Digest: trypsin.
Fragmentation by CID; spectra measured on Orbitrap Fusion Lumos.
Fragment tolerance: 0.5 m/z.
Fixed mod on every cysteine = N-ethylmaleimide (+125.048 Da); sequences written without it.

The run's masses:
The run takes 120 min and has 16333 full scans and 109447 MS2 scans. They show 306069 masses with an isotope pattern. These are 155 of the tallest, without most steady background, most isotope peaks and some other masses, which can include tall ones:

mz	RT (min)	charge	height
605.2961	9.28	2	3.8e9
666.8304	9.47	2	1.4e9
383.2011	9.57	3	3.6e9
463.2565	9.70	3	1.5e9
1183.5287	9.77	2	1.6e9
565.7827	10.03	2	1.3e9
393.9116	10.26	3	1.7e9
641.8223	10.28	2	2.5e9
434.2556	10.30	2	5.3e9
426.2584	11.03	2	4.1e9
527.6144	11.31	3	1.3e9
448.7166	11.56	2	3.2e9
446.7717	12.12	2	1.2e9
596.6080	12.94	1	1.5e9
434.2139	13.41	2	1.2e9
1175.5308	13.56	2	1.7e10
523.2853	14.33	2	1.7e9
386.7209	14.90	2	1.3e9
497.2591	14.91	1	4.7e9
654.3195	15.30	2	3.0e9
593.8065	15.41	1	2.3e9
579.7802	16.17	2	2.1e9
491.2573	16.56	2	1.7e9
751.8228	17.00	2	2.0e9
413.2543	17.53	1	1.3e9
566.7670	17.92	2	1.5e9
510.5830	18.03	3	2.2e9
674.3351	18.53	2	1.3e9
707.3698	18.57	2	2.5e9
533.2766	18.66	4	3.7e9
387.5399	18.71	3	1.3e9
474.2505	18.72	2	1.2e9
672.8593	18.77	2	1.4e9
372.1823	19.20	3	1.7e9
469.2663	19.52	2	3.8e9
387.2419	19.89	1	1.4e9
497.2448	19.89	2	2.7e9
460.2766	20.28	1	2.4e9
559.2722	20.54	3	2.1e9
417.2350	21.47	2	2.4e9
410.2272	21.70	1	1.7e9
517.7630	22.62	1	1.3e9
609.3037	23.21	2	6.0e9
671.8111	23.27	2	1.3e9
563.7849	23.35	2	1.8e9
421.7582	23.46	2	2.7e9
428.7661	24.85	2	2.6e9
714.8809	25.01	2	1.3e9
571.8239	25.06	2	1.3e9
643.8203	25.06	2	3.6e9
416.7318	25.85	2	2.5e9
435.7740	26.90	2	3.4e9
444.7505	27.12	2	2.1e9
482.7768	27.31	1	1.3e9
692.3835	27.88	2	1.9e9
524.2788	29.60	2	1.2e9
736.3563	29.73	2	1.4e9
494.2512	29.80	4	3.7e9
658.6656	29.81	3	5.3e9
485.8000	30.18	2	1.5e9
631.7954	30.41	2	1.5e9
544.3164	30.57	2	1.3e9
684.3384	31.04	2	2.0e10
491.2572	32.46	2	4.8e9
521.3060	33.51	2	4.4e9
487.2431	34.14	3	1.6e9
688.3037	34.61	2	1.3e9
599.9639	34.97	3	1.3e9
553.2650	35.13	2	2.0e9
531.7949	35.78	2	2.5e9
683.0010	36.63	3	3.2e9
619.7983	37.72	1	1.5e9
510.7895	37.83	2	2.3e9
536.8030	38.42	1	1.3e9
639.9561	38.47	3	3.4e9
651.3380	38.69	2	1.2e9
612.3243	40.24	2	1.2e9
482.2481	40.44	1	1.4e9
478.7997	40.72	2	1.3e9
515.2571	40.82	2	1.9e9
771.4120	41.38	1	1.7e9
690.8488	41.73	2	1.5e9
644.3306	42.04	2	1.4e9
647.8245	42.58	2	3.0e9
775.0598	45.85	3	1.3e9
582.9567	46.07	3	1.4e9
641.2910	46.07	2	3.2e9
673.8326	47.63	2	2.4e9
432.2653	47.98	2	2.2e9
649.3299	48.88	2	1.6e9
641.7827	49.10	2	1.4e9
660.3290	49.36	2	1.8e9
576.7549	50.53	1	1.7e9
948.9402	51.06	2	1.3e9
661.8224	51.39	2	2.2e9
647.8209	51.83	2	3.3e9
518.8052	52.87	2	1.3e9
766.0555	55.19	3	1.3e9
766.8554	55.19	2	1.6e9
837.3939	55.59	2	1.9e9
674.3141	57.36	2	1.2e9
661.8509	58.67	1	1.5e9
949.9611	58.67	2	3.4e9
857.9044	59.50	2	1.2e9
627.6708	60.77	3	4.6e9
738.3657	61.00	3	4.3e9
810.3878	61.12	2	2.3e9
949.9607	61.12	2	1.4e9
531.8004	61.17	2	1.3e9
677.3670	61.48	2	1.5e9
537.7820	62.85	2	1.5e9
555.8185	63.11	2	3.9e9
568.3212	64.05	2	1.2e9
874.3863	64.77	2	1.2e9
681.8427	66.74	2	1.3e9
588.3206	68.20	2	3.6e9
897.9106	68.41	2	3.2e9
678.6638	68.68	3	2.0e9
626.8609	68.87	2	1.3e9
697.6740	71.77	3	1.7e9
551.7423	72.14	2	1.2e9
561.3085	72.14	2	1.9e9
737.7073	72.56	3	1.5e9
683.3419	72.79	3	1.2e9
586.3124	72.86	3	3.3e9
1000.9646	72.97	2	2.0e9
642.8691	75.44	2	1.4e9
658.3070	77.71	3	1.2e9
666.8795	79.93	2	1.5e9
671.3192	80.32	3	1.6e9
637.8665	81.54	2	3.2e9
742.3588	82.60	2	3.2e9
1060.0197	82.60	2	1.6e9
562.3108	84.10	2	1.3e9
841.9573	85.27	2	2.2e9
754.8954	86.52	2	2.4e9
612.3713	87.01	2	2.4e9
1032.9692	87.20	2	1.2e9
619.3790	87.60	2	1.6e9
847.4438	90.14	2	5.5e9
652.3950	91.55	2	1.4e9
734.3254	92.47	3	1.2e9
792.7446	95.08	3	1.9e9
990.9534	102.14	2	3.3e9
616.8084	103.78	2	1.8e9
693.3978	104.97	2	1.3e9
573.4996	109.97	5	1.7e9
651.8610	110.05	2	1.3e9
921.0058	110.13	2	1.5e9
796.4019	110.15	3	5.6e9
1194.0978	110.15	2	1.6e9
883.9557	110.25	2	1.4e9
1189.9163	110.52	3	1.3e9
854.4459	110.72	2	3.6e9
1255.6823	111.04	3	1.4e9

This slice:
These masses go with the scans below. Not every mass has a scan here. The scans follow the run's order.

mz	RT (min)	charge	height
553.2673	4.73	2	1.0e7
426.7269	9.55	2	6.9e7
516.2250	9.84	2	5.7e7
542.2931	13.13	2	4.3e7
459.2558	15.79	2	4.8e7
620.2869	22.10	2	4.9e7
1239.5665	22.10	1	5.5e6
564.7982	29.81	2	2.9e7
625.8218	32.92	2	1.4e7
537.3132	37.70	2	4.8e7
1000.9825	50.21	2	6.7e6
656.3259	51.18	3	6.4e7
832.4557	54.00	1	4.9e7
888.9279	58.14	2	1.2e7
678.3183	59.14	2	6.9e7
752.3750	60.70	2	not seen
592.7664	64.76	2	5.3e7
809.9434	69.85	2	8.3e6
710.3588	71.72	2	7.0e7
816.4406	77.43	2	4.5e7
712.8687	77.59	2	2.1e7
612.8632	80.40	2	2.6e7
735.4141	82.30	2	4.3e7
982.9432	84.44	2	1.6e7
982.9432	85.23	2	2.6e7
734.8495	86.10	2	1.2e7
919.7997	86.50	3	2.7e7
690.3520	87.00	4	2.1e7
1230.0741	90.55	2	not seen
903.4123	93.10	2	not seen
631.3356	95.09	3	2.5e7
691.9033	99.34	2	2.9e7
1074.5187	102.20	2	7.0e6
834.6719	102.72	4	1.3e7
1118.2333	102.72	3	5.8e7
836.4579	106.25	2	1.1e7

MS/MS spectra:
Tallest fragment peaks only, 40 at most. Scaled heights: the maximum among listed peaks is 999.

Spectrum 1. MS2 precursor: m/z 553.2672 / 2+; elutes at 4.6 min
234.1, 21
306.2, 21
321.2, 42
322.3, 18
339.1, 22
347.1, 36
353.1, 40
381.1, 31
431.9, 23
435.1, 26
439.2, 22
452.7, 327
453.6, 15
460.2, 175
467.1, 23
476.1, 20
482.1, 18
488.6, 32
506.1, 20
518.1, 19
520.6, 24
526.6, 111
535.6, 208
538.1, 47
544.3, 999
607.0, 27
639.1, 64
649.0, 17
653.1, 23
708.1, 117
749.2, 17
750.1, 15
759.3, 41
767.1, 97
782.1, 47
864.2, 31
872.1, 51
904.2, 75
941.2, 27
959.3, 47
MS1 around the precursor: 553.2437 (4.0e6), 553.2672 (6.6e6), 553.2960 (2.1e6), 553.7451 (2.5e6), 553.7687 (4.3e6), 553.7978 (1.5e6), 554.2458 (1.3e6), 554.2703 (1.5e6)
What it could be:
1. SNHQYEISK (0.99)
Fragment matches: b3 at 339.1, y3 at 347.1, y7²⁺ at 452.7, b4 at 467.1, precursor-H2O²⁺ at 544.3, y5 at 639.1, y6-H2O at 749.2, b6 at 759.3, y6 at 767.1, b7 at 872.1, y7 at 904.2, b8-H2O at 941.2, b8 at 959.3

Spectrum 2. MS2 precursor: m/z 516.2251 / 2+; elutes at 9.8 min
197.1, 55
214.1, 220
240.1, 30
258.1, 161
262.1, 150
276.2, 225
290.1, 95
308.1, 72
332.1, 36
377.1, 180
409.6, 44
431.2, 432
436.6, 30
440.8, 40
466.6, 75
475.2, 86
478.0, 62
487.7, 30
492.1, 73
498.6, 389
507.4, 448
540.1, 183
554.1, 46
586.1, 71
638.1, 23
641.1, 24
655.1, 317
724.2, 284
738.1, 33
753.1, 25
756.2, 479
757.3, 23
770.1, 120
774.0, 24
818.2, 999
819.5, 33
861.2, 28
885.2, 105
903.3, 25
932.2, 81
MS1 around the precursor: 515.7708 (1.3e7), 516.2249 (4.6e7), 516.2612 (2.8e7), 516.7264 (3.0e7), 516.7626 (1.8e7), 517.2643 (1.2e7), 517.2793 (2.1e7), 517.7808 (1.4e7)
What it could be:
1. VNYSYDDR (0.65)
Fragment matches: b2-NH3 at 197.1, b2 at 214.1, y2 at 290.1, b3 at 377.1, y6²⁺ at 409.6, y7²⁺ at 466.6, precursor-H2O²⁺ at 507.4, y5-NH3 at 638.1, y5 at 655.1, b6-H2O at 724.2, y6 at 818.2, y7 at 932.2

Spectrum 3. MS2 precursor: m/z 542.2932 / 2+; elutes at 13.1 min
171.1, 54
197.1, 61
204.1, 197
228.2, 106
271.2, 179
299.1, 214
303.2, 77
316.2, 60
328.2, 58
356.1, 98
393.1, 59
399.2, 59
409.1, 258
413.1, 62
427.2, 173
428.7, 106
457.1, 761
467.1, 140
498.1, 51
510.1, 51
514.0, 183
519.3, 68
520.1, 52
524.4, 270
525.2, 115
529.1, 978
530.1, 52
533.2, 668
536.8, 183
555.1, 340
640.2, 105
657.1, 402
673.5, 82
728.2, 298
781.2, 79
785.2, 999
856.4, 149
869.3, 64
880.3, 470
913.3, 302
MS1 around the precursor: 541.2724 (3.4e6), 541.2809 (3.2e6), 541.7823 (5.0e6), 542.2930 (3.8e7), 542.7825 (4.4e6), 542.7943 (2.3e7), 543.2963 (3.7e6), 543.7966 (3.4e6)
What it could be:
1. GLGAGAQPEVGK (0.99)
Fragment matches: b2 at 171.1, y2 at 204.1, b3 at 228.2, a4 at 271.2, b4 at 299.1, y3 at 303.2, a5 at 328.2, b5 at 356.1, y8²⁺ at 393.1, a6 at 399.2, b6-H2O at 409.1, b6 at 427.2, y9²⁺ at 428.7, y10²⁺ at 457.1, y11²⁺ at 514.0, y5 at 529.1, y5 13C at 530.1, precursor-H2O²⁺ at 533.2, b7 at 555.1, y6-NH3 at 640.2, y6 at 657.1, y7 at 728.2, b9 at 781.2, y8 at 785.2, y9 at 856.4, b10 at 880.3, y10 at 913.3

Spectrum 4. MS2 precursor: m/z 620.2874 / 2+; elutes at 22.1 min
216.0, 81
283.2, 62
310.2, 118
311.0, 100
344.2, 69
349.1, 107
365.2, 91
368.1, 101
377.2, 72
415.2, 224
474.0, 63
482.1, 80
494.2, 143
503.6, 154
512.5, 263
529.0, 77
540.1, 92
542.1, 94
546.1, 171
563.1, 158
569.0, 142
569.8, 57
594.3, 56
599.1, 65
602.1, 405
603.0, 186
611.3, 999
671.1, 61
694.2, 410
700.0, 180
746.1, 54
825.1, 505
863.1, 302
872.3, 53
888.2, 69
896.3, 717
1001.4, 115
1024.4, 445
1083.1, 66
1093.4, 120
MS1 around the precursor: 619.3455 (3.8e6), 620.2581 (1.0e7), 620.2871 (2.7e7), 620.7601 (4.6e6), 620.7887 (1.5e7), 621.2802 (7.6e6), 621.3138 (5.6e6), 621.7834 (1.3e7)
What it could be:
1. NTQAMAEEFAK (0.99)
Fragment matches: b2 at 216.0, b3 at 344.2, y3 at 365.2, b4 at 415.2, y4 at 494.2, b5-NH3 at 529.0, b5 at 546.1, y10²⁺ at 563.1, b6-H2O at 599.1, precursor-H2O²⁺ at 611.3, y6 at 694.2, b7 at 746.1, y7 at 825.1, y8 at 896.3, y9 at 1024.4, b10 at 1093.4

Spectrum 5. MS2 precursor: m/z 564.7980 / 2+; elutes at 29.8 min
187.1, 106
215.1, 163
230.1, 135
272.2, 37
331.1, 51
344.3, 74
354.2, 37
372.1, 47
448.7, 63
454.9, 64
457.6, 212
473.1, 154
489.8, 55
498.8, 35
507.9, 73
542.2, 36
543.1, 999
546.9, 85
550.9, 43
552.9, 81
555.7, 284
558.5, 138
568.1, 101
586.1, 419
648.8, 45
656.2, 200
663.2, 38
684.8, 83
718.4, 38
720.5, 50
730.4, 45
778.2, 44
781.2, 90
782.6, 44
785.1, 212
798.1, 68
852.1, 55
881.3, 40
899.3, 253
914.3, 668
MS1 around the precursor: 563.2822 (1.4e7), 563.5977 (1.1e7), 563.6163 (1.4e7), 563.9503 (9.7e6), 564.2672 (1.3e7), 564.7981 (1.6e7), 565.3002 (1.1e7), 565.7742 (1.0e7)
What it could be:
1. TLEELPEAAR (0.90)
Fragment matches: a2 at 187.1, b2 at 215.1, y5²⁺ at 272.2, y8²⁺ at 457.6, b4 at 473.1, y5 at 543.1, precursor-H2O²⁺ at 555.7, b5-H2O at 568.1, b5 at 586.1, y6 at 656.2, y7 at 785.1, y8 at 914.3

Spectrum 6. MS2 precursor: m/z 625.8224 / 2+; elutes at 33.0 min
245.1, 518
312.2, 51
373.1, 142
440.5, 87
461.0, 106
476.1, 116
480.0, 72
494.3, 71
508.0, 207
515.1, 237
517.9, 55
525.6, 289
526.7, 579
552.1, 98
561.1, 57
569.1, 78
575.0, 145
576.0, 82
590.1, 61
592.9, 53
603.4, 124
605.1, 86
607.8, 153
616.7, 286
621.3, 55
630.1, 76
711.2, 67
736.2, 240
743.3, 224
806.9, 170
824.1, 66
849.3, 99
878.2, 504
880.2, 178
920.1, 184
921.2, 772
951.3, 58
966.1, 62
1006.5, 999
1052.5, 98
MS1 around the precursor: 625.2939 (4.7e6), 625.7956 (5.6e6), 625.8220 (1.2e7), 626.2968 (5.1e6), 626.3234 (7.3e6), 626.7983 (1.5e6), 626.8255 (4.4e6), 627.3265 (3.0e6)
What it could be:
1. AEVAHIDAAKPE (0.99)
Fragment matches: y2 at 245.1, y3 at 373.1, y8²⁺ at 440.5, y9²⁺ at 476.1, a5 at 480.0, b5 at 508.0, y5 at 515.1, y10²⁺ at 525.6, b11²⁺ at 552.1, y11²⁺ at 590.1, precursor-H2O²⁺ at 616.7, b6 at 621.3, y6 at 630.1, b7 at 736.2, y7 at 743.3, b9 at 878.2, y8 at 880.2, y9 at 951.3, b10 at 1006.5

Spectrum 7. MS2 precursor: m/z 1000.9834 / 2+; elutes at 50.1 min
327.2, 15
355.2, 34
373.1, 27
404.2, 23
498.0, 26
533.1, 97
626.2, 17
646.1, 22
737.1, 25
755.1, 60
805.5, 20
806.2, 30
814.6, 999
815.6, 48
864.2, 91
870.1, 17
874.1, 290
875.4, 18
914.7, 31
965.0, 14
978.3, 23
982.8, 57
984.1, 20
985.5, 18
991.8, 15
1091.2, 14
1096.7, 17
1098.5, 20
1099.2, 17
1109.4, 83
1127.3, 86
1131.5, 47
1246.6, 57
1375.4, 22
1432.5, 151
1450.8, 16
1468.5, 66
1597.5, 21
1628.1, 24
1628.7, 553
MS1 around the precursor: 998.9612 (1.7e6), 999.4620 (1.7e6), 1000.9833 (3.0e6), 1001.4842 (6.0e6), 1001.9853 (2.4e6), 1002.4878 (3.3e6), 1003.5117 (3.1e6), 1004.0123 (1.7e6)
What it could be:
1. ATTVPVGEDQEPMIEQTR (0.99)
Fragment matches: b4-H2O at 355.2, b4 at 373.1, y3 at 404.2, y4 at 533.1, b7 at 626.2, y5 at 646.1, b8-H2O at 737.1, b8 at 755.1, y14²⁺ at 814.6, y15²⁺ at 864.2, y7 at 874.1, y16²⁺ at 914.7, b11-H2O at 1109.4, b11 at 1127.3, y9 at 1131.5, y10 at 1246.6, y11 at 1375.4, y12 at 1432.5, b14 at 1468.5, b15 at 1597.5, y14 at 1628.7

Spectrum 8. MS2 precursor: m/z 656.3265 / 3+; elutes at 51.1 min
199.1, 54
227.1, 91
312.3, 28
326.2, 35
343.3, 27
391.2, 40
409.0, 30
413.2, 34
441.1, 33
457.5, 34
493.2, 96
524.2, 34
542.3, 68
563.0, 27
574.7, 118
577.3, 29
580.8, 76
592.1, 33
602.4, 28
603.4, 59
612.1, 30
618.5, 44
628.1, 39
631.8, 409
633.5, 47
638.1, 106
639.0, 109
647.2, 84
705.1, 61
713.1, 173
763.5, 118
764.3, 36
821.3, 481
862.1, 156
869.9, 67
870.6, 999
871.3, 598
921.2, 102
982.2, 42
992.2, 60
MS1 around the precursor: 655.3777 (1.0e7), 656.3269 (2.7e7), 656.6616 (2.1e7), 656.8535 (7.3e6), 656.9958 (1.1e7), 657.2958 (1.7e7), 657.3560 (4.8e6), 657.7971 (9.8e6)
What it could be:
1. IIVDTYGGYAPHGGGAFSGK (0.99)
Fragment matches: a2 at 199.1, b2 at 227.1, b3 at 326.2, b4 at 441.1, y10²⁺ at 457.5, y11²⁺ at 493.2, b5-H2O at 524.2, y12²⁺ at 574.7, y13²⁺ at 603.4, y14²⁺ at 631.8, b6 at 705.1, y15²⁺ at 713.1, y16²⁺ at 763.5, y17²⁺ at 821.3, y18-H2O²⁺ or y18-NH3²⁺ at 862.1, y18²⁺ at 870.6, b9 at 982.2

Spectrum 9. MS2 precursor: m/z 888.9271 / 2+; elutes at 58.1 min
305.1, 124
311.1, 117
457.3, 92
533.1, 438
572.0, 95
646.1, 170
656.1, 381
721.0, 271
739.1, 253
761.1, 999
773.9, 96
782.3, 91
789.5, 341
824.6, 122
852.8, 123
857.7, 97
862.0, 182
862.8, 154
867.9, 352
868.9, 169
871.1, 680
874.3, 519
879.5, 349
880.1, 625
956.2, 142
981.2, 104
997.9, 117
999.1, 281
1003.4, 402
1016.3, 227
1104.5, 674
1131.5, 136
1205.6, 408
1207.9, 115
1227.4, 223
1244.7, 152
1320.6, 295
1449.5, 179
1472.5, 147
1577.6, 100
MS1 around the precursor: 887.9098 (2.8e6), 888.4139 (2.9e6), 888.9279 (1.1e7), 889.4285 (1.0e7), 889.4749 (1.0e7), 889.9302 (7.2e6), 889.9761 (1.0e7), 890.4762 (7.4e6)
What it could be:
1. QAQEDTTEIDIDITGK (0.99)
Fragment matches: y3 at 305.1, b3-NH3 at 311.1, b4 at 457.3, y5 at 533.1, b5 at 572.0, y6 at 646.1, b6-NH3 at 656.1, y7 at 761.1, b7 at 773.9, y14²⁺ at 789.5, y8 at 874.3, precursor-H2O²⁺ at 880.1, y9 at 1003.4, b9 at 1016.3, y10 at 1104.5, b10 at 1131.5, y11 at 1205.6, b11-NH3 at 1227.4, y12 at 1320.6, y13 at 1449.5, b13 at 1472.5, y14 at 1577.6

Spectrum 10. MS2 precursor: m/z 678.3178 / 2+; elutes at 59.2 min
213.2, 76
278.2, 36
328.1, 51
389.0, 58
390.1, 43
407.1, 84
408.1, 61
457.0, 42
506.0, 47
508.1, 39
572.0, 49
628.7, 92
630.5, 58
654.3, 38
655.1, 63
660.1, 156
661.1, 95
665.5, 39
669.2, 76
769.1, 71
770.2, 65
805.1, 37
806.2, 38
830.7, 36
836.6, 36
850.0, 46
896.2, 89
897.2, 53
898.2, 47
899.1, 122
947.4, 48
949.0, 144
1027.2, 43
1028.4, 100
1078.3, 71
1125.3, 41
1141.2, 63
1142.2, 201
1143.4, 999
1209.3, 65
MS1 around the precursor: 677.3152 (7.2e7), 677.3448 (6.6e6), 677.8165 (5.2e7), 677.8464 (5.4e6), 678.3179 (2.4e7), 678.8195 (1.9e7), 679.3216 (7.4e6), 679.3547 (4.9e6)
What it could be:
1. VIDEEDFVEMK with an M+2 precursor (0.85)
Fragment matches: b2 at 213.2, y2 at 278.2, b3 at 328.1, y3-H2O at 389.0, y3 at 407.1, y4 at 506.0, b8 at 947.4

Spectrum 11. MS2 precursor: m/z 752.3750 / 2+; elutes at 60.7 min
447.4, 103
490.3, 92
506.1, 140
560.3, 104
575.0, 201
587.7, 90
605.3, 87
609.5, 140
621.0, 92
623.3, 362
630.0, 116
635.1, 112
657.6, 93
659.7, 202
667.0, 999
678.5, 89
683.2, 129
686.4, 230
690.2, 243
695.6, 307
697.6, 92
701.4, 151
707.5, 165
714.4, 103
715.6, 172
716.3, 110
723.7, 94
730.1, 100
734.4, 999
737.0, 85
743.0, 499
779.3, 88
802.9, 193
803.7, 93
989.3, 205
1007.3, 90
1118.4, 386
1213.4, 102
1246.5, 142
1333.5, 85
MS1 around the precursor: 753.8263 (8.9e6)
What it could be:
1. NATVEWIDGNLGSK (0.99)
Fragment matches: y6 at 575.0, y11²⁺ at 609.5, y12²⁺ at 659.7, b6-H2O at 683.2, y7 at 690.2, y13²⁺ at 695.6, b6 at 701.4, precursor-H2O²⁺ at 743.0, y9 at 989.3, y10 at 1118.4, b11 at 1213.4

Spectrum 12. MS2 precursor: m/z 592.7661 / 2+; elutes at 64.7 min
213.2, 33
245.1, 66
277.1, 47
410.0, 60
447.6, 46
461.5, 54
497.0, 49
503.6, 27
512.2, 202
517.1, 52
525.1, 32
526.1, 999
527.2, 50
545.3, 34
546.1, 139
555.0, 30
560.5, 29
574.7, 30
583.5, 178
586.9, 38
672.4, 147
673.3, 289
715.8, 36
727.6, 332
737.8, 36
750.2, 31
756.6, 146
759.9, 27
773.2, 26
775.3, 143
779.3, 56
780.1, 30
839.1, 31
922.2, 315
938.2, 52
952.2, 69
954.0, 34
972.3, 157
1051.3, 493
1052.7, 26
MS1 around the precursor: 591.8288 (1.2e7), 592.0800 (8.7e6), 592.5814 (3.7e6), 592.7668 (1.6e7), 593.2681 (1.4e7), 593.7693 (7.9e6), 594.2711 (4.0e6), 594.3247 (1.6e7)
What it could be:
1. VIFHYDFED (0.99)
Fragment matches: y3 at 410.0, b4 at 497.0, y4 at 525.1, b8²⁺ at 526.1, precursor-H2O²⁺ at 583.5, b6 at 775.3, b7 at 922.2, y7 at 972.3, b8 at 1051.3

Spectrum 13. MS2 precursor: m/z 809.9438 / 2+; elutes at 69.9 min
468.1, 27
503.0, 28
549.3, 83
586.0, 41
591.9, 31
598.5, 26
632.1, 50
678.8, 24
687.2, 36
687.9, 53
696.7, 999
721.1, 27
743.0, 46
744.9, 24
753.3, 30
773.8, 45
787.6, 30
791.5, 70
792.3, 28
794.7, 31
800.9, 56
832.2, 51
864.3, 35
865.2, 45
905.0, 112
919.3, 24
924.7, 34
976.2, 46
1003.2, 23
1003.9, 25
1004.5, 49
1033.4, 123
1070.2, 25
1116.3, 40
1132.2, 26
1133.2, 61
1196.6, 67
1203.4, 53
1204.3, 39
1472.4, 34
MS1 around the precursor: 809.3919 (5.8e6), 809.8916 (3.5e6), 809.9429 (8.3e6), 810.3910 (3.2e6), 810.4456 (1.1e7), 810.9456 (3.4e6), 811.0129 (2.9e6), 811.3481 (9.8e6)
What it could be:
1. ILPVYGGSSIESQIR (0.99)
Fragment matches: y4 at 503.0, b5 at 586.0, y5 at 632.1, y13²⁺ at 696.7, y14²⁺ at 753.3, precursor-H2O²⁺ at 800.9, y7 at 832.2, y8 at 919.3, y9 at 976.2, y10 at 1033.4, b11 at 1116.3, b12 at 1203.4, b12 13C at 1204.3

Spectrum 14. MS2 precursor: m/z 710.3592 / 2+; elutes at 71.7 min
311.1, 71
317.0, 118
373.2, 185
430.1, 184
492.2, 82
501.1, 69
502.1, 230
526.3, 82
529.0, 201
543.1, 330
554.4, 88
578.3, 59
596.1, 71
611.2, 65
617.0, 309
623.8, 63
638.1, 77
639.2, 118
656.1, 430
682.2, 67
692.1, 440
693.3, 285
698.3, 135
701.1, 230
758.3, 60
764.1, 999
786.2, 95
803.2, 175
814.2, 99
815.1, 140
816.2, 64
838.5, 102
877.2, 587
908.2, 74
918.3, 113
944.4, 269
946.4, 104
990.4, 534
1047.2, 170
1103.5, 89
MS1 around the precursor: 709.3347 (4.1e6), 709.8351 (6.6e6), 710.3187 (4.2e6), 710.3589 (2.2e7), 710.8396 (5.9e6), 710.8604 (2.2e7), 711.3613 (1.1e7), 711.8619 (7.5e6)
What it could be:
1. NSDILIFDEPTR (0.99)
Fragment matches: b3 at 317.0, y3 at 373.2, b4 at 430.1, y4 at 502.1, b5-NH3 at 526.3, b5 at 543.1, y5 at 617.0, b6-H2O at 638.1, b6-NH3 at 639.2, b6 at 656.1, precursor-H2O²⁺ at 701.1, y6 at 764.1, b7-NH3 at 786.2, b7 at 803.2, y7 at 877.2, b8 at 918.3, y8 at 990.4, b9 at 1047.2, y9 at 1103.5

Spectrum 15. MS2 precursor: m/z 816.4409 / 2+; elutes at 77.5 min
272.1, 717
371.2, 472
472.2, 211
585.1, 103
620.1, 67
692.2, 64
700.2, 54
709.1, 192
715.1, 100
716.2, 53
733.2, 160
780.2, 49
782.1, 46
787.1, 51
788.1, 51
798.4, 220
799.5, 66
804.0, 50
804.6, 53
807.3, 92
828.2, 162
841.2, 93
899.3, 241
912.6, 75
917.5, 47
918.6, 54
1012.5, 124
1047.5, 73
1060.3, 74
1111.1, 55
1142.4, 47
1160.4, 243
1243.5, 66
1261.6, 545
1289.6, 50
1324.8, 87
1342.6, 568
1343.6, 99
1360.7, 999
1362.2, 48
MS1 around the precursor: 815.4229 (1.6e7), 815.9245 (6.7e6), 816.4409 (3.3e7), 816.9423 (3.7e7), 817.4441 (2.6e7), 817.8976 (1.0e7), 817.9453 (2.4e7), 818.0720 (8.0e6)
What it could be:
1. TIQNYLADQITVPR (0.99)
Fragment matches: y2 at 272.1, y3 at 371.2, y4 at 472.2, y5 at 585.1, b5 at 620.1, y12-H2O²⁺ at 700.2, y12²⁺ at 709.1, b6-H2O at 715.1, b6 at 733.2, precursor-H2O²⁺ at 807.3, y7 at 828.2, y8 at 899.3, y9 at 1012.5, b9 at 1047.5, b10-H2O at 1142.4, b10 at 1160.4, b11-H2O at 1243.5, b11 at 1261.6, y11 at 1289.6, b12-H2O at 1342.6, b12 at 1360.7

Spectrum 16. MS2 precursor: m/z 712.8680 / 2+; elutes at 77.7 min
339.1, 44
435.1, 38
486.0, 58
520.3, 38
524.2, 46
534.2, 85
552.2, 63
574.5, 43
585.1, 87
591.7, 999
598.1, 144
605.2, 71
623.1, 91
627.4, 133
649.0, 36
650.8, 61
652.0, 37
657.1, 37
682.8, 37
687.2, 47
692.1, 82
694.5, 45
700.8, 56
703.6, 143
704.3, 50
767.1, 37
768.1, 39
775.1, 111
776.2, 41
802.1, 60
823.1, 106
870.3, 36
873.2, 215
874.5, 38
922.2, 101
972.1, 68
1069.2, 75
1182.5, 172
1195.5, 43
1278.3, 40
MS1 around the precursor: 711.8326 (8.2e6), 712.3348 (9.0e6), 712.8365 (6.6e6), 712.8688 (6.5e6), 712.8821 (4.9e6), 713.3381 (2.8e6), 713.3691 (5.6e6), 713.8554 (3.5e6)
What it could be:
1. EIPIVADYYVDK (0.99)
Fragment matches: b4-H2O at 435.1, b5-H2O at 534.2, b5 at 552.2, y10²⁺ at 591.7, b6-H2O at 605.2, b6 at 623.1, y5 at 687.2, precursor-H2O²⁺ at 703.6, y6 at 802.1, y7 at 873.2, y10 at 1182.5

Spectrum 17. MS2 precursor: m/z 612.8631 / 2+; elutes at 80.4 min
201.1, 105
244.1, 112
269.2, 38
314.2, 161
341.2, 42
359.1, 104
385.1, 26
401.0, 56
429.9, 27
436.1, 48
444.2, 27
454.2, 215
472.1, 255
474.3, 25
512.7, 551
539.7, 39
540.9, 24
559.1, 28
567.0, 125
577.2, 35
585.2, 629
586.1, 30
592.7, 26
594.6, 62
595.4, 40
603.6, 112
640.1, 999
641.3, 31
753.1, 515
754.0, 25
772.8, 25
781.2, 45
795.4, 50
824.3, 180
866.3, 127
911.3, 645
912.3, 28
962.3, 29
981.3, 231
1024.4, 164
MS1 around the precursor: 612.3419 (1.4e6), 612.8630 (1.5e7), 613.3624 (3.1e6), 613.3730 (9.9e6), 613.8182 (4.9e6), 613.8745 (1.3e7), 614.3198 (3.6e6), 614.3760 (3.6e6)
What it could be:
1. SLISAIPIADPK (0.99)
Fragment matches: b2 at 201.1, y2 at 244.1, b3 at 314.2, y3 at 359.1, b4 at 401.0, y4 at 429.9, a5 at 444.2, b5-H2O at 454.2, b5 at 472.1, y10²⁺ at 512.7, b6-H2O at 567.0, b6 at 585.2, b6 13C at 586.1, precursor-H2O²⁺ at 603.6, y6 at 640.1, y6 13C at 641.3, y7 at 753.1, y7 13C at 754.0, b8 at 795.4, y8 at 824.3, b9 at 866.3, y9 at 911.3, y9 13C at 912.3, b10 at 981.3, y10 at 1024.4

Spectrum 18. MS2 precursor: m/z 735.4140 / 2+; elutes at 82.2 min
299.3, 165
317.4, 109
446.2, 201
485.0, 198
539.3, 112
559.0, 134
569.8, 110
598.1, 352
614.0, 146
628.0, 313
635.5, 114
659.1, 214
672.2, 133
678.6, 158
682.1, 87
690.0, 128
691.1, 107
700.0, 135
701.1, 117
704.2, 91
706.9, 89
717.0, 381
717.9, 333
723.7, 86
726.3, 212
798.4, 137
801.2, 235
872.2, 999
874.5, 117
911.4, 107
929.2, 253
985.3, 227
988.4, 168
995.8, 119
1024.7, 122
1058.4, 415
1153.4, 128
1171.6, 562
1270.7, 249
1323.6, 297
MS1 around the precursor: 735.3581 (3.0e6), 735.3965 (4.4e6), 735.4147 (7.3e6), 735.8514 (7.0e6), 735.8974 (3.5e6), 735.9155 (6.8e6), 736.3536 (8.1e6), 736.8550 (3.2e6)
What it could be:
1. AQVLEQEIIEGLK (0.99)
Fragment matches: b3 or y3-H2O at 299.3, y4 at 446.2, y5 at 559.0, y6 at 672.2, y12²⁺ at 700.0, precursor-H2O²⁺ at 726.3, b7 at 798.4, y7 at 801.2, b8 at 911.4, y8 at 929.2, b9 at 1024.7, y9 at 1058.4, b10 at 1153.4, y10 at 1171.6, y11 at 1270.7, b12 at 1323.6

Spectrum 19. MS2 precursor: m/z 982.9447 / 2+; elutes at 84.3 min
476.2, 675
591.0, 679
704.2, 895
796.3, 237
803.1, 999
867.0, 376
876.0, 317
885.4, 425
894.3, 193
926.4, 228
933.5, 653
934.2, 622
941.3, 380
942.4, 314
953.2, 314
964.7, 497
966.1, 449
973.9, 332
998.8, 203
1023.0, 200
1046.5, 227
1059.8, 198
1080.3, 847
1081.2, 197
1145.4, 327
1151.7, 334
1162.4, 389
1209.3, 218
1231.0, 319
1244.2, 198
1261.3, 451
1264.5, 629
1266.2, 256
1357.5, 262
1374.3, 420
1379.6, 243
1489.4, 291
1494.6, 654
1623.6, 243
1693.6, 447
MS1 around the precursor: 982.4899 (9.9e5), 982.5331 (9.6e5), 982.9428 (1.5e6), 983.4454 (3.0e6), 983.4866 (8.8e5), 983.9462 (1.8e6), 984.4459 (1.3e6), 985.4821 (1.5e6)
What it could be:
1. VNQEDCAGGYVLDGFPR (0.99)
Fragment matches: y4 at 476.2, y5 at 591.0, y6 at 704.2, b6-H2O at 796.3, y7 at 803.1, b7 at 885.4, y16²⁺ at 933.5, y8 at 966.1, precursor-H2O²⁺ at 973.9, y10 at 1080.3, y10 13C at 1081.2, y11 at 1151.7, b10 at 1162.4, b11-NH3 at 1244.2, b11 at 1261.3, b12-NH3 at 1357.5, b12 at 1374.3, y12 at 1379.6, b13 at 1489.4, y13 at 1494.6, y14 at 1623.6, b15 at 1693.6

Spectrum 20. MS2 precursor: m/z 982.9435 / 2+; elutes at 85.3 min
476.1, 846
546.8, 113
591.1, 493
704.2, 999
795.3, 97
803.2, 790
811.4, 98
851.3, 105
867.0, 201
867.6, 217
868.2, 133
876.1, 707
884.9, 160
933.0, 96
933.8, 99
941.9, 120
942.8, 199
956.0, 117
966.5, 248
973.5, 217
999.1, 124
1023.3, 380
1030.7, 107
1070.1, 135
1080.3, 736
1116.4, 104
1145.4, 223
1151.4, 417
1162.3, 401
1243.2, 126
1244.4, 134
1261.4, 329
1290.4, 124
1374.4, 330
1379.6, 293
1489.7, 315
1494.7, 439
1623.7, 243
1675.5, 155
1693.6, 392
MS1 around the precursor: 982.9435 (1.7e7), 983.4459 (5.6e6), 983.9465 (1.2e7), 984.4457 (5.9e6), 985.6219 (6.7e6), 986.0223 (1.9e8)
The same precursor as scan 19. The peaks in common include scan 19's y7, y8, y10, y11, y12, y13, y14 and y16²⁺.
What it could be:
1. VNQEDCAGGYVLDGFPR (0.99)
Fragment matches: y4 at 476.1, y5 at 591.1, y6 at 704.2, y7 at 803.2, b7-NH3 at 868.2, y15²⁺ at 876.1, b7 at 884.9, y16²⁺ at 933.8, y8 at 966.5, b9 at 999.1, y9 at 1023.3, y10 at 1080.3, b10-NH3 at 1145.4, y11 at 1151.4, b10 at 1162.3, b11-H2O at 1243.2, b11-NH3 at 1244.4, b11 at 1261.4, b12 at 1374.4, y12 at 1379.6, b13 at 1489.7, y13 at 1494.7, y14 at 1623.7, b15-H2O at 1675.5, b15 at 1693.6

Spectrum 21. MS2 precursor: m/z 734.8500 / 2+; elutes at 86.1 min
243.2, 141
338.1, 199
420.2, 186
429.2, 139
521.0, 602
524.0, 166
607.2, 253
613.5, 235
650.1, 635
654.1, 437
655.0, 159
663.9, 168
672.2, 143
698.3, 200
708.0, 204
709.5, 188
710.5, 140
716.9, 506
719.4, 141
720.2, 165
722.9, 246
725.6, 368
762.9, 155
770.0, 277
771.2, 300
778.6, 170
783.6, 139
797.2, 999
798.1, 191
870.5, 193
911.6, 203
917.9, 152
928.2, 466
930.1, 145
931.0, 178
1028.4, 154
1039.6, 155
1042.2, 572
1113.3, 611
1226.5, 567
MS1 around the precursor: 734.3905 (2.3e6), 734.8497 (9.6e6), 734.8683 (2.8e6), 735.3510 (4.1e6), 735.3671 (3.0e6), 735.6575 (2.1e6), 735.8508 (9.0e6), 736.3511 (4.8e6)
What it could be:
1. ELIANMFETMNR (0.99)
Fragment matches: b3-H2O at 338.1, y3 at 420.2, y4 at 521.0, b5-NH3 at 524.0, y5 at 650.1, b6-H2O at 654.1, b6-H2O 13C at 655.0, b6 at 672.2, precursor-H2O²⁺ at 725.6, y6 at 797.2, y6 13C at 798.1, y7 at 928.2, y8 at 1042.2, y9 at 1113.3, y10 at 1226.5

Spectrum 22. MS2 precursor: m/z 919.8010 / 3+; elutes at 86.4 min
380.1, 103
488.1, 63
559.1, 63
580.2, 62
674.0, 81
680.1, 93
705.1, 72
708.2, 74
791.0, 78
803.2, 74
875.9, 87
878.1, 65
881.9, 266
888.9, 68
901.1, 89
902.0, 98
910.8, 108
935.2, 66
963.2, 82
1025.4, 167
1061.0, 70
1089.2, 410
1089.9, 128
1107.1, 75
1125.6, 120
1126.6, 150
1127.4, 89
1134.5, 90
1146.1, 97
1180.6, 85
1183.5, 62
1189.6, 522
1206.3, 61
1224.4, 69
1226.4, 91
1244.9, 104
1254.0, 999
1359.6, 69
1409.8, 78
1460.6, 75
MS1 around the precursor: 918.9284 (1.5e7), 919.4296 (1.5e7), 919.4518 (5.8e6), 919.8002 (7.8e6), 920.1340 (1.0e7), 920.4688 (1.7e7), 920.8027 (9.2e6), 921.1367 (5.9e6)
What it could be:
1. IHESLGATIIYVTHDQTEAMTLGTR (0.90)
Fragment matches: b3 at 380.1, b5 at 580.2, y12²⁺ at 680.1, b7 at 708.2, y18²⁺ at 1025.4, y19²⁺ at 1061.0, y20²⁺ at 1089.2, y21²⁺ at 1146.1, b11-H2O or y22-H2O²⁺ at 1180.6, y22²⁺ at 1189.6, y23²⁺ at 1254.0, y12 at 1359.6, y13 at 1460.6

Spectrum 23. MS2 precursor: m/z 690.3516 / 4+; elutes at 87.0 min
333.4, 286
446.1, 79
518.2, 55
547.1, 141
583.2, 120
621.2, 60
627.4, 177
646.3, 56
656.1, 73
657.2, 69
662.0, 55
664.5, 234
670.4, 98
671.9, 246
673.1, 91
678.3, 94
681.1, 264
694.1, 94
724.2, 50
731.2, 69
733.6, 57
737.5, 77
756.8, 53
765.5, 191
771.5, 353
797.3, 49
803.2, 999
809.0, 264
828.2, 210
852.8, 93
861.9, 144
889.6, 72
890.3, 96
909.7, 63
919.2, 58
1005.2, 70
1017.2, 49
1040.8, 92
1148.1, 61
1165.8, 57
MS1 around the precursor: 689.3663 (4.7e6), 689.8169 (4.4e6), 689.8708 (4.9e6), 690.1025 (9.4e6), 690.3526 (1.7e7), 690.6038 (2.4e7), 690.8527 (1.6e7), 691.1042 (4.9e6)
What it could be:
1. IHESLGATIIYVTHDQTEAMTLGTR with an M+1 precursor (0.90)
Fragment matches: y4 at 446.1, b10²⁺ at 518.2, y5 at 547.1, b17³⁺ at 627.4, b18³⁺ at 670.4, y6 at 678.3, b19³⁺ at 694.1, b21³⁺ or y14-H2O²⁺ at 771.5, b22-H2O³⁺ at 803.2, b22³⁺ or b8 at 809.0, b23³⁺ at 828.2, y15-H2O²⁺ at 852.8, y15²⁺ or b24³⁺ at 861.9, b16²⁺ at 890.3, b18²⁺ at 1005.2, b19²⁺ at 1040.8

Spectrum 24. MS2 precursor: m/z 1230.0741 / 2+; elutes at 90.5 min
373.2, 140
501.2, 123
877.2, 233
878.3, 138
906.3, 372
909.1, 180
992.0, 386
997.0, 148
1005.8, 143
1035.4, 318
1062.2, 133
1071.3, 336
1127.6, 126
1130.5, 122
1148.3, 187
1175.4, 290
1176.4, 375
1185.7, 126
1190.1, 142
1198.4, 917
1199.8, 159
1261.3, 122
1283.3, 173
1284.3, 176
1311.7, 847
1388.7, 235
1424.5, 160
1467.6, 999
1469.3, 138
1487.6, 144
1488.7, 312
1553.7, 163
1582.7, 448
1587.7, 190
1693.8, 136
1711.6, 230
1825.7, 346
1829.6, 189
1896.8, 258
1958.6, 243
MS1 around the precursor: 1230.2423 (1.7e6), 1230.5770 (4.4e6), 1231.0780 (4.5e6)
What it could be:
1. FGIMNANEDGVIYEFEEKPEK (0.99)
Fragment matches: y3 at 373.2, y4 at 501.2, b8 at 877.2, b8 13C at 878.3, y7 at 906.3, b9 at 992.0, y17-H2O²⁺ at 997.0, y17²⁺ at 1005.8, y8 at 1035.4, y18²⁺ at 1071.3, b11-H2O at 1130.5, b11 at 1148.3, y9 at 1198.4, b12 at 1261.3, y10 at 1311.7, b13 at 1424.5, y12 at 1467.6, b14 at 1553.7, y13 at 1582.7, y14-H2O at 1693.8, y14 at 1711.6, y15 at 1825.7, b16 at 1829.6, y16 at 1896.8, b17 at 1958.6

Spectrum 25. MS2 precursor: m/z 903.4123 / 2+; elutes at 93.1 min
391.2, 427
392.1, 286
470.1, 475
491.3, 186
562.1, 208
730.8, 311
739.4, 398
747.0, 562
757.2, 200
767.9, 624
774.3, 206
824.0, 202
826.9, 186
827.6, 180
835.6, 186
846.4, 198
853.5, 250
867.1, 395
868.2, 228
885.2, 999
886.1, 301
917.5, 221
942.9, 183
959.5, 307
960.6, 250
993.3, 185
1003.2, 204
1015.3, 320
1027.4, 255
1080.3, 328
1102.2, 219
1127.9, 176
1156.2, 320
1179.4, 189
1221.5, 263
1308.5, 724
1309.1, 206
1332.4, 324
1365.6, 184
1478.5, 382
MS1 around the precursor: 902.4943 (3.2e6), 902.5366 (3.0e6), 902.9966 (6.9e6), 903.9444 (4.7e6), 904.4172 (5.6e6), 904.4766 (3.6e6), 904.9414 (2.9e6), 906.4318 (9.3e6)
What it could be:
1. VCGISCVSNMASGISK (0.75)
Fragment matches: a4 at 470.1, y5 at 491.3, y6 at 562.1, y10 at 993.3, y11 at 1221.5, y12 at 1308.5, y14 at 1478.5

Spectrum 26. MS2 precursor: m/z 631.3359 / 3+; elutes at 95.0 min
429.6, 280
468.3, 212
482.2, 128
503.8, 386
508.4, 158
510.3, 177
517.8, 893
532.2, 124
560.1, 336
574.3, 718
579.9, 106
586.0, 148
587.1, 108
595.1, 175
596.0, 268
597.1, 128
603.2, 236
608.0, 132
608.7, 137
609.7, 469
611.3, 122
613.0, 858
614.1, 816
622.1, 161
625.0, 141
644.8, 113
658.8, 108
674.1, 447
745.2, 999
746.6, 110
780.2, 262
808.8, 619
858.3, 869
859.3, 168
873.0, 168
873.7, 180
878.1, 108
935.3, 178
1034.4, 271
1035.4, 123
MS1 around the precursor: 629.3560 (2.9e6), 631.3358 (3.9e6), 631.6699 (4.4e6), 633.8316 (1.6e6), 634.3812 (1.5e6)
What it could be:
1. VSHALAEGLGVIACIGEK (0.99)
Fragment matches: y7²⁺ at 429.6, b10²⁺ at 468.3, b11²⁺ at 517.8, b12²⁺ at 574.3, b13²⁺ at 609.7, y5 at 674.1, y6 at 745.2, b15²⁺ at 780.2, b16²⁺ at 808.8, y7 at 858.3, y7 13C at 859.3, b10 at 935.3, b11 at 1034.4, b11 13C at 1035.4

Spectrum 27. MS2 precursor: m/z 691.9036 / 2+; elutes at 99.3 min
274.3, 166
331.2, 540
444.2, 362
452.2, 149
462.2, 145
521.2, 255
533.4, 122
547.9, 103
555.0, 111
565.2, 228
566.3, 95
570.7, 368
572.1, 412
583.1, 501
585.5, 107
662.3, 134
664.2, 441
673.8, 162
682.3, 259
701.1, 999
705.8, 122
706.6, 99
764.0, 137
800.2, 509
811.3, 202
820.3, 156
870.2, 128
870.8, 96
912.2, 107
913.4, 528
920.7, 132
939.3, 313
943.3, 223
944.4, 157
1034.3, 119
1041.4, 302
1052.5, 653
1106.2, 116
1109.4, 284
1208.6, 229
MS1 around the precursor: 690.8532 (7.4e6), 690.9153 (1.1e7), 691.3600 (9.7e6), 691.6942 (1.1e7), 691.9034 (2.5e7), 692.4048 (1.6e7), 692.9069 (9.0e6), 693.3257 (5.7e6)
What it could be:
1. ELVQLVEQLGVR (0.99)
Fragment matches: y2 at 274.3, y3 at 331.2, y4 at 444.2, b4-H2O at 452.2, y9²⁺ at 521.2, b5-H2O at 565.2, y10²⁺ at 570.7, y5 at 572.1, b5 at 583.1, b6-H2O at 664.2, b6 at 682.3, y6 at 701.1, y7 at 800.2, b7 at 811.3, y8 at 913.4, b8 at 939.3, b9-H2O at 1034.3, y9 at 1041.4, b9 at 1052.5, b10 at 1109.4, b11 at 1208.6

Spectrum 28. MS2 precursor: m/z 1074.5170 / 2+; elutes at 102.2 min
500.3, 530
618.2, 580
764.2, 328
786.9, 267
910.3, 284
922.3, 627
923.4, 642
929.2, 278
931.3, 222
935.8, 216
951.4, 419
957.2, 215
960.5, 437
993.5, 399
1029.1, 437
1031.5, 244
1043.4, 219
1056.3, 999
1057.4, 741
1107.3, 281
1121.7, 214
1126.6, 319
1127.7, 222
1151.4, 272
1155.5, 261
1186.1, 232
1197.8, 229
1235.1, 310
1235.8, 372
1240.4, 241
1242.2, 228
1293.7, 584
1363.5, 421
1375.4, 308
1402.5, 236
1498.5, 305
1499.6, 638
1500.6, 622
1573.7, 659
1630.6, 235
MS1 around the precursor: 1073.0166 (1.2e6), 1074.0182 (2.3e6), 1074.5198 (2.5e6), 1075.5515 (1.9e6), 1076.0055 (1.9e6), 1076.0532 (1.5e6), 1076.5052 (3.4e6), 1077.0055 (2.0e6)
What it could be:
1. MNTCPLGAGALAGTTYPLDR with an M+1 precursor (0.85)
Fragment matches: y4 at 500.3, y12²⁺ at 618.2, y6 at 764.2, y16²⁺ at 786.9, y8 at 922.3, y18²⁺ at 951.4, y9 at 993.5, b16-NH3 at 1630.6

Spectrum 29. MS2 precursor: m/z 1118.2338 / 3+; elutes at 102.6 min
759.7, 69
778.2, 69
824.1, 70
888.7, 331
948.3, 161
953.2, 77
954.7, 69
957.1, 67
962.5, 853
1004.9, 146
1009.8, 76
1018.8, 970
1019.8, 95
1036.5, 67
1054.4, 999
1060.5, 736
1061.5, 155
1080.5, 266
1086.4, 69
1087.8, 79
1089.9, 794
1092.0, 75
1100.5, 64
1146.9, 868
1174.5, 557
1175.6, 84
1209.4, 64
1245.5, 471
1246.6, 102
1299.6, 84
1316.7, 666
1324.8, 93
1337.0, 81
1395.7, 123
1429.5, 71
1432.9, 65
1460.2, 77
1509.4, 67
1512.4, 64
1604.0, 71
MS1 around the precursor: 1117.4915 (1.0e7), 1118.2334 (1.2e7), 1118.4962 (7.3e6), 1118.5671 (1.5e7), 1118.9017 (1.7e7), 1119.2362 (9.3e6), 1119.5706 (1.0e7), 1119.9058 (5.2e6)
What it could be:
1. TVVLGIRPEDVHDSEEFIAANPDSVVESTVK (0.90)
Fragment matches: b16²⁺ at 888.7, b17²⁺ at 962.5, b19²⁺ at 1054.4, y10 at 1060.5, y10 13C at 1061.5, b10 at 1080.5, b20²⁺ at 1089.9, b21²⁺ at 1146.9, y11 at 1174.5, y11 13C at 1175.6, y12 at 1245.5, y12 13C at 1246.6, b12-NH3 or y13-NH3 at 1299.6, b12 or y13 at 1316.7, b25-H2O²⁺ at 1337.0, b26²⁺ at 1395.7, b27²⁺ at 1460.2, b30²⁺ at 1604.0

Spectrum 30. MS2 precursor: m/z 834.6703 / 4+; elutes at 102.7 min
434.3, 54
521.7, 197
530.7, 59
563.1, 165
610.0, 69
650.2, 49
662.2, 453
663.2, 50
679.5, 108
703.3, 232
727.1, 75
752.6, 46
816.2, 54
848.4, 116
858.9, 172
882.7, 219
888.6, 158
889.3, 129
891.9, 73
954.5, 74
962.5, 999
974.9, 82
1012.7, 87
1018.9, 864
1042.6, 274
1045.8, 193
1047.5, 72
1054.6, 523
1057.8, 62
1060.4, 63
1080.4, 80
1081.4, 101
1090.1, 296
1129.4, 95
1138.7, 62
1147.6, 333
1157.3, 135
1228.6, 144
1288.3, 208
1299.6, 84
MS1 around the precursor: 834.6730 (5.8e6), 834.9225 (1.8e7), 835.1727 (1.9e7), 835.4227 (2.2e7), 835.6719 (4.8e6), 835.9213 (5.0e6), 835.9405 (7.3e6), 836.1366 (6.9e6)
Relative to scan 29, this peptide measures about 17.03 Da lighter. Recurring here: scan 29's b10, b16²⁺, b17²⁺, b19²⁺, b20²⁺ and y10. Moved by the same mass, divided by the ion's charge: that scan's b21²⁺ to 1138.7, y11 to 1157.3, y12 to 1228.6.
What it could be:
1. TVVLGIRPEDVHDSEEFIAAN(-nh3)PDSVVESTVK (0.90)
Fragment matches: y4 at 434.3, y10²⁺ at 530.7, y5 at 563.1, y13²⁺ at 650.2, y6 at 662.2, y6 13C at 663.2, b18³⁺ at 679.5, b19³⁺ at 703.3, b20³⁺ at 727.1, y21³⁺ at 752.6, y8 at 848.4, b16²⁺ at 888.6, b17²⁺ at 962.5, y28³⁺ at 1012.7, b18²⁺ at 1018.9, b19²⁺ at 1054.6, y10 at 1060.4, b10 at 1080.4, b20-NH3²⁺ or b20-H2O²⁺ at 1081.4, b20²⁺ at 1090.1, b21-H2O²⁺ at 1129.4, b21²⁺ at 1138.7, y11 at 1157.3, y12 at 1228.6, b24²⁺ at 1288.3

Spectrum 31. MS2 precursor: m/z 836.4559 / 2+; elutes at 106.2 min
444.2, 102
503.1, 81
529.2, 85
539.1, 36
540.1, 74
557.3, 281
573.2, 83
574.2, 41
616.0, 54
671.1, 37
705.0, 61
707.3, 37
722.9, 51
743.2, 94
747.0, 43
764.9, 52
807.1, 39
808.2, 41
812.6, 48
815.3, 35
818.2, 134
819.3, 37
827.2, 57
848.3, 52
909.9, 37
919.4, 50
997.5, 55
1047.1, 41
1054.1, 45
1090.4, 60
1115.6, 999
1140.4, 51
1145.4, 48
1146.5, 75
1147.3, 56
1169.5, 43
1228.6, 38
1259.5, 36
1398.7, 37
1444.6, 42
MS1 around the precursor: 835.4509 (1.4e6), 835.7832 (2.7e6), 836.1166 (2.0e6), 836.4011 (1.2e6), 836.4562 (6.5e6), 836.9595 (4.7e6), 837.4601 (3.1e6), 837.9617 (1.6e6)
What it could be:
1. NITDIPVATMITQVR (0.99)
Fragment matches: b4 at 444.2, y4 at 503.1, a5 at 529.2, b5-H2O at 539.1, b5-NH3 at 540.1, b5 at 557.3, y13²⁺ at 722.9, y7 at 848.3, y8 at 919.4, y10 at 1115.6, b11 at 1169.5, y11 at 1228.6, b13 at 1398.7, y13 at 1444.6

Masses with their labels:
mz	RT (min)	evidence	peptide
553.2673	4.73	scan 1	SNHQYEISK
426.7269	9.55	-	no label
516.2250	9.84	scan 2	VNYSYDDR (uncertain)
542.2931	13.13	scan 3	GLGAGAQPEVGK
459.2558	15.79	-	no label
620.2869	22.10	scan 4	NTQAMAEEFAK
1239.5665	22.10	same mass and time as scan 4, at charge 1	NTQAMAEEFAK
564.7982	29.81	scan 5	TLEELPEAAR
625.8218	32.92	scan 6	AEVAHIDAAKPE
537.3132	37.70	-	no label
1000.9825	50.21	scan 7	ATTVPVGEDQEPMIEQTR
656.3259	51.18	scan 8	IIVDTYGGYAPHGGGAFSGK
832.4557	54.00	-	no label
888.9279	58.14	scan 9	QAQEDTTEIDIDITGK
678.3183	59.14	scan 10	VIDEEDFVEMK with an M+2 precursor
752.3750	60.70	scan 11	NATVEWIDGNLGSK
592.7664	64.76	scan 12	VIFHYDFED
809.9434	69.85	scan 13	ILPVYGGSSIESQIR
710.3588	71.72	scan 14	NSDILIFDEPTR
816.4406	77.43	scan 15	TIQNYLADQITVPR
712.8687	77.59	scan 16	EIPIVADYYVDK
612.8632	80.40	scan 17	SLISAIPIADPK
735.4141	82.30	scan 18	AQVLEQEIIEGLK
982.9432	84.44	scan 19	VNQEDCAGGYVLDGFPR
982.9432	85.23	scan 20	VNQEDCAGGYVLDGFPR
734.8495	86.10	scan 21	ELIANMFETMNR
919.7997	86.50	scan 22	IHESLGATIIYVTHDQTEAMTLGTR
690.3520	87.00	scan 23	IHESLGATIIYVTHDQTEAMTLGTR with an M+1 precursor
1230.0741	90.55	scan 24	FGIMNANEDGVIYEFEEKPEK
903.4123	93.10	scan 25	VCGISCVSNMASGISK (uncertain)
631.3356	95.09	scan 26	VSHALAEGLGVIACIGEK
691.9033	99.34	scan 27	ELVQLVEQLGVR
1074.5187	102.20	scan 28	MNTCPLGAGALAGTTYPLDR with an M+1 precursor
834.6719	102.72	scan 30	TVVLGIRPEDVHDSEEFIAAN(-nh3)PDSVVESTVK
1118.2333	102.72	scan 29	TVVLGIRPEDVHDSEEFIAANPDSVVESTVK
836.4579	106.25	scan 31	NITDIPVATMITQVR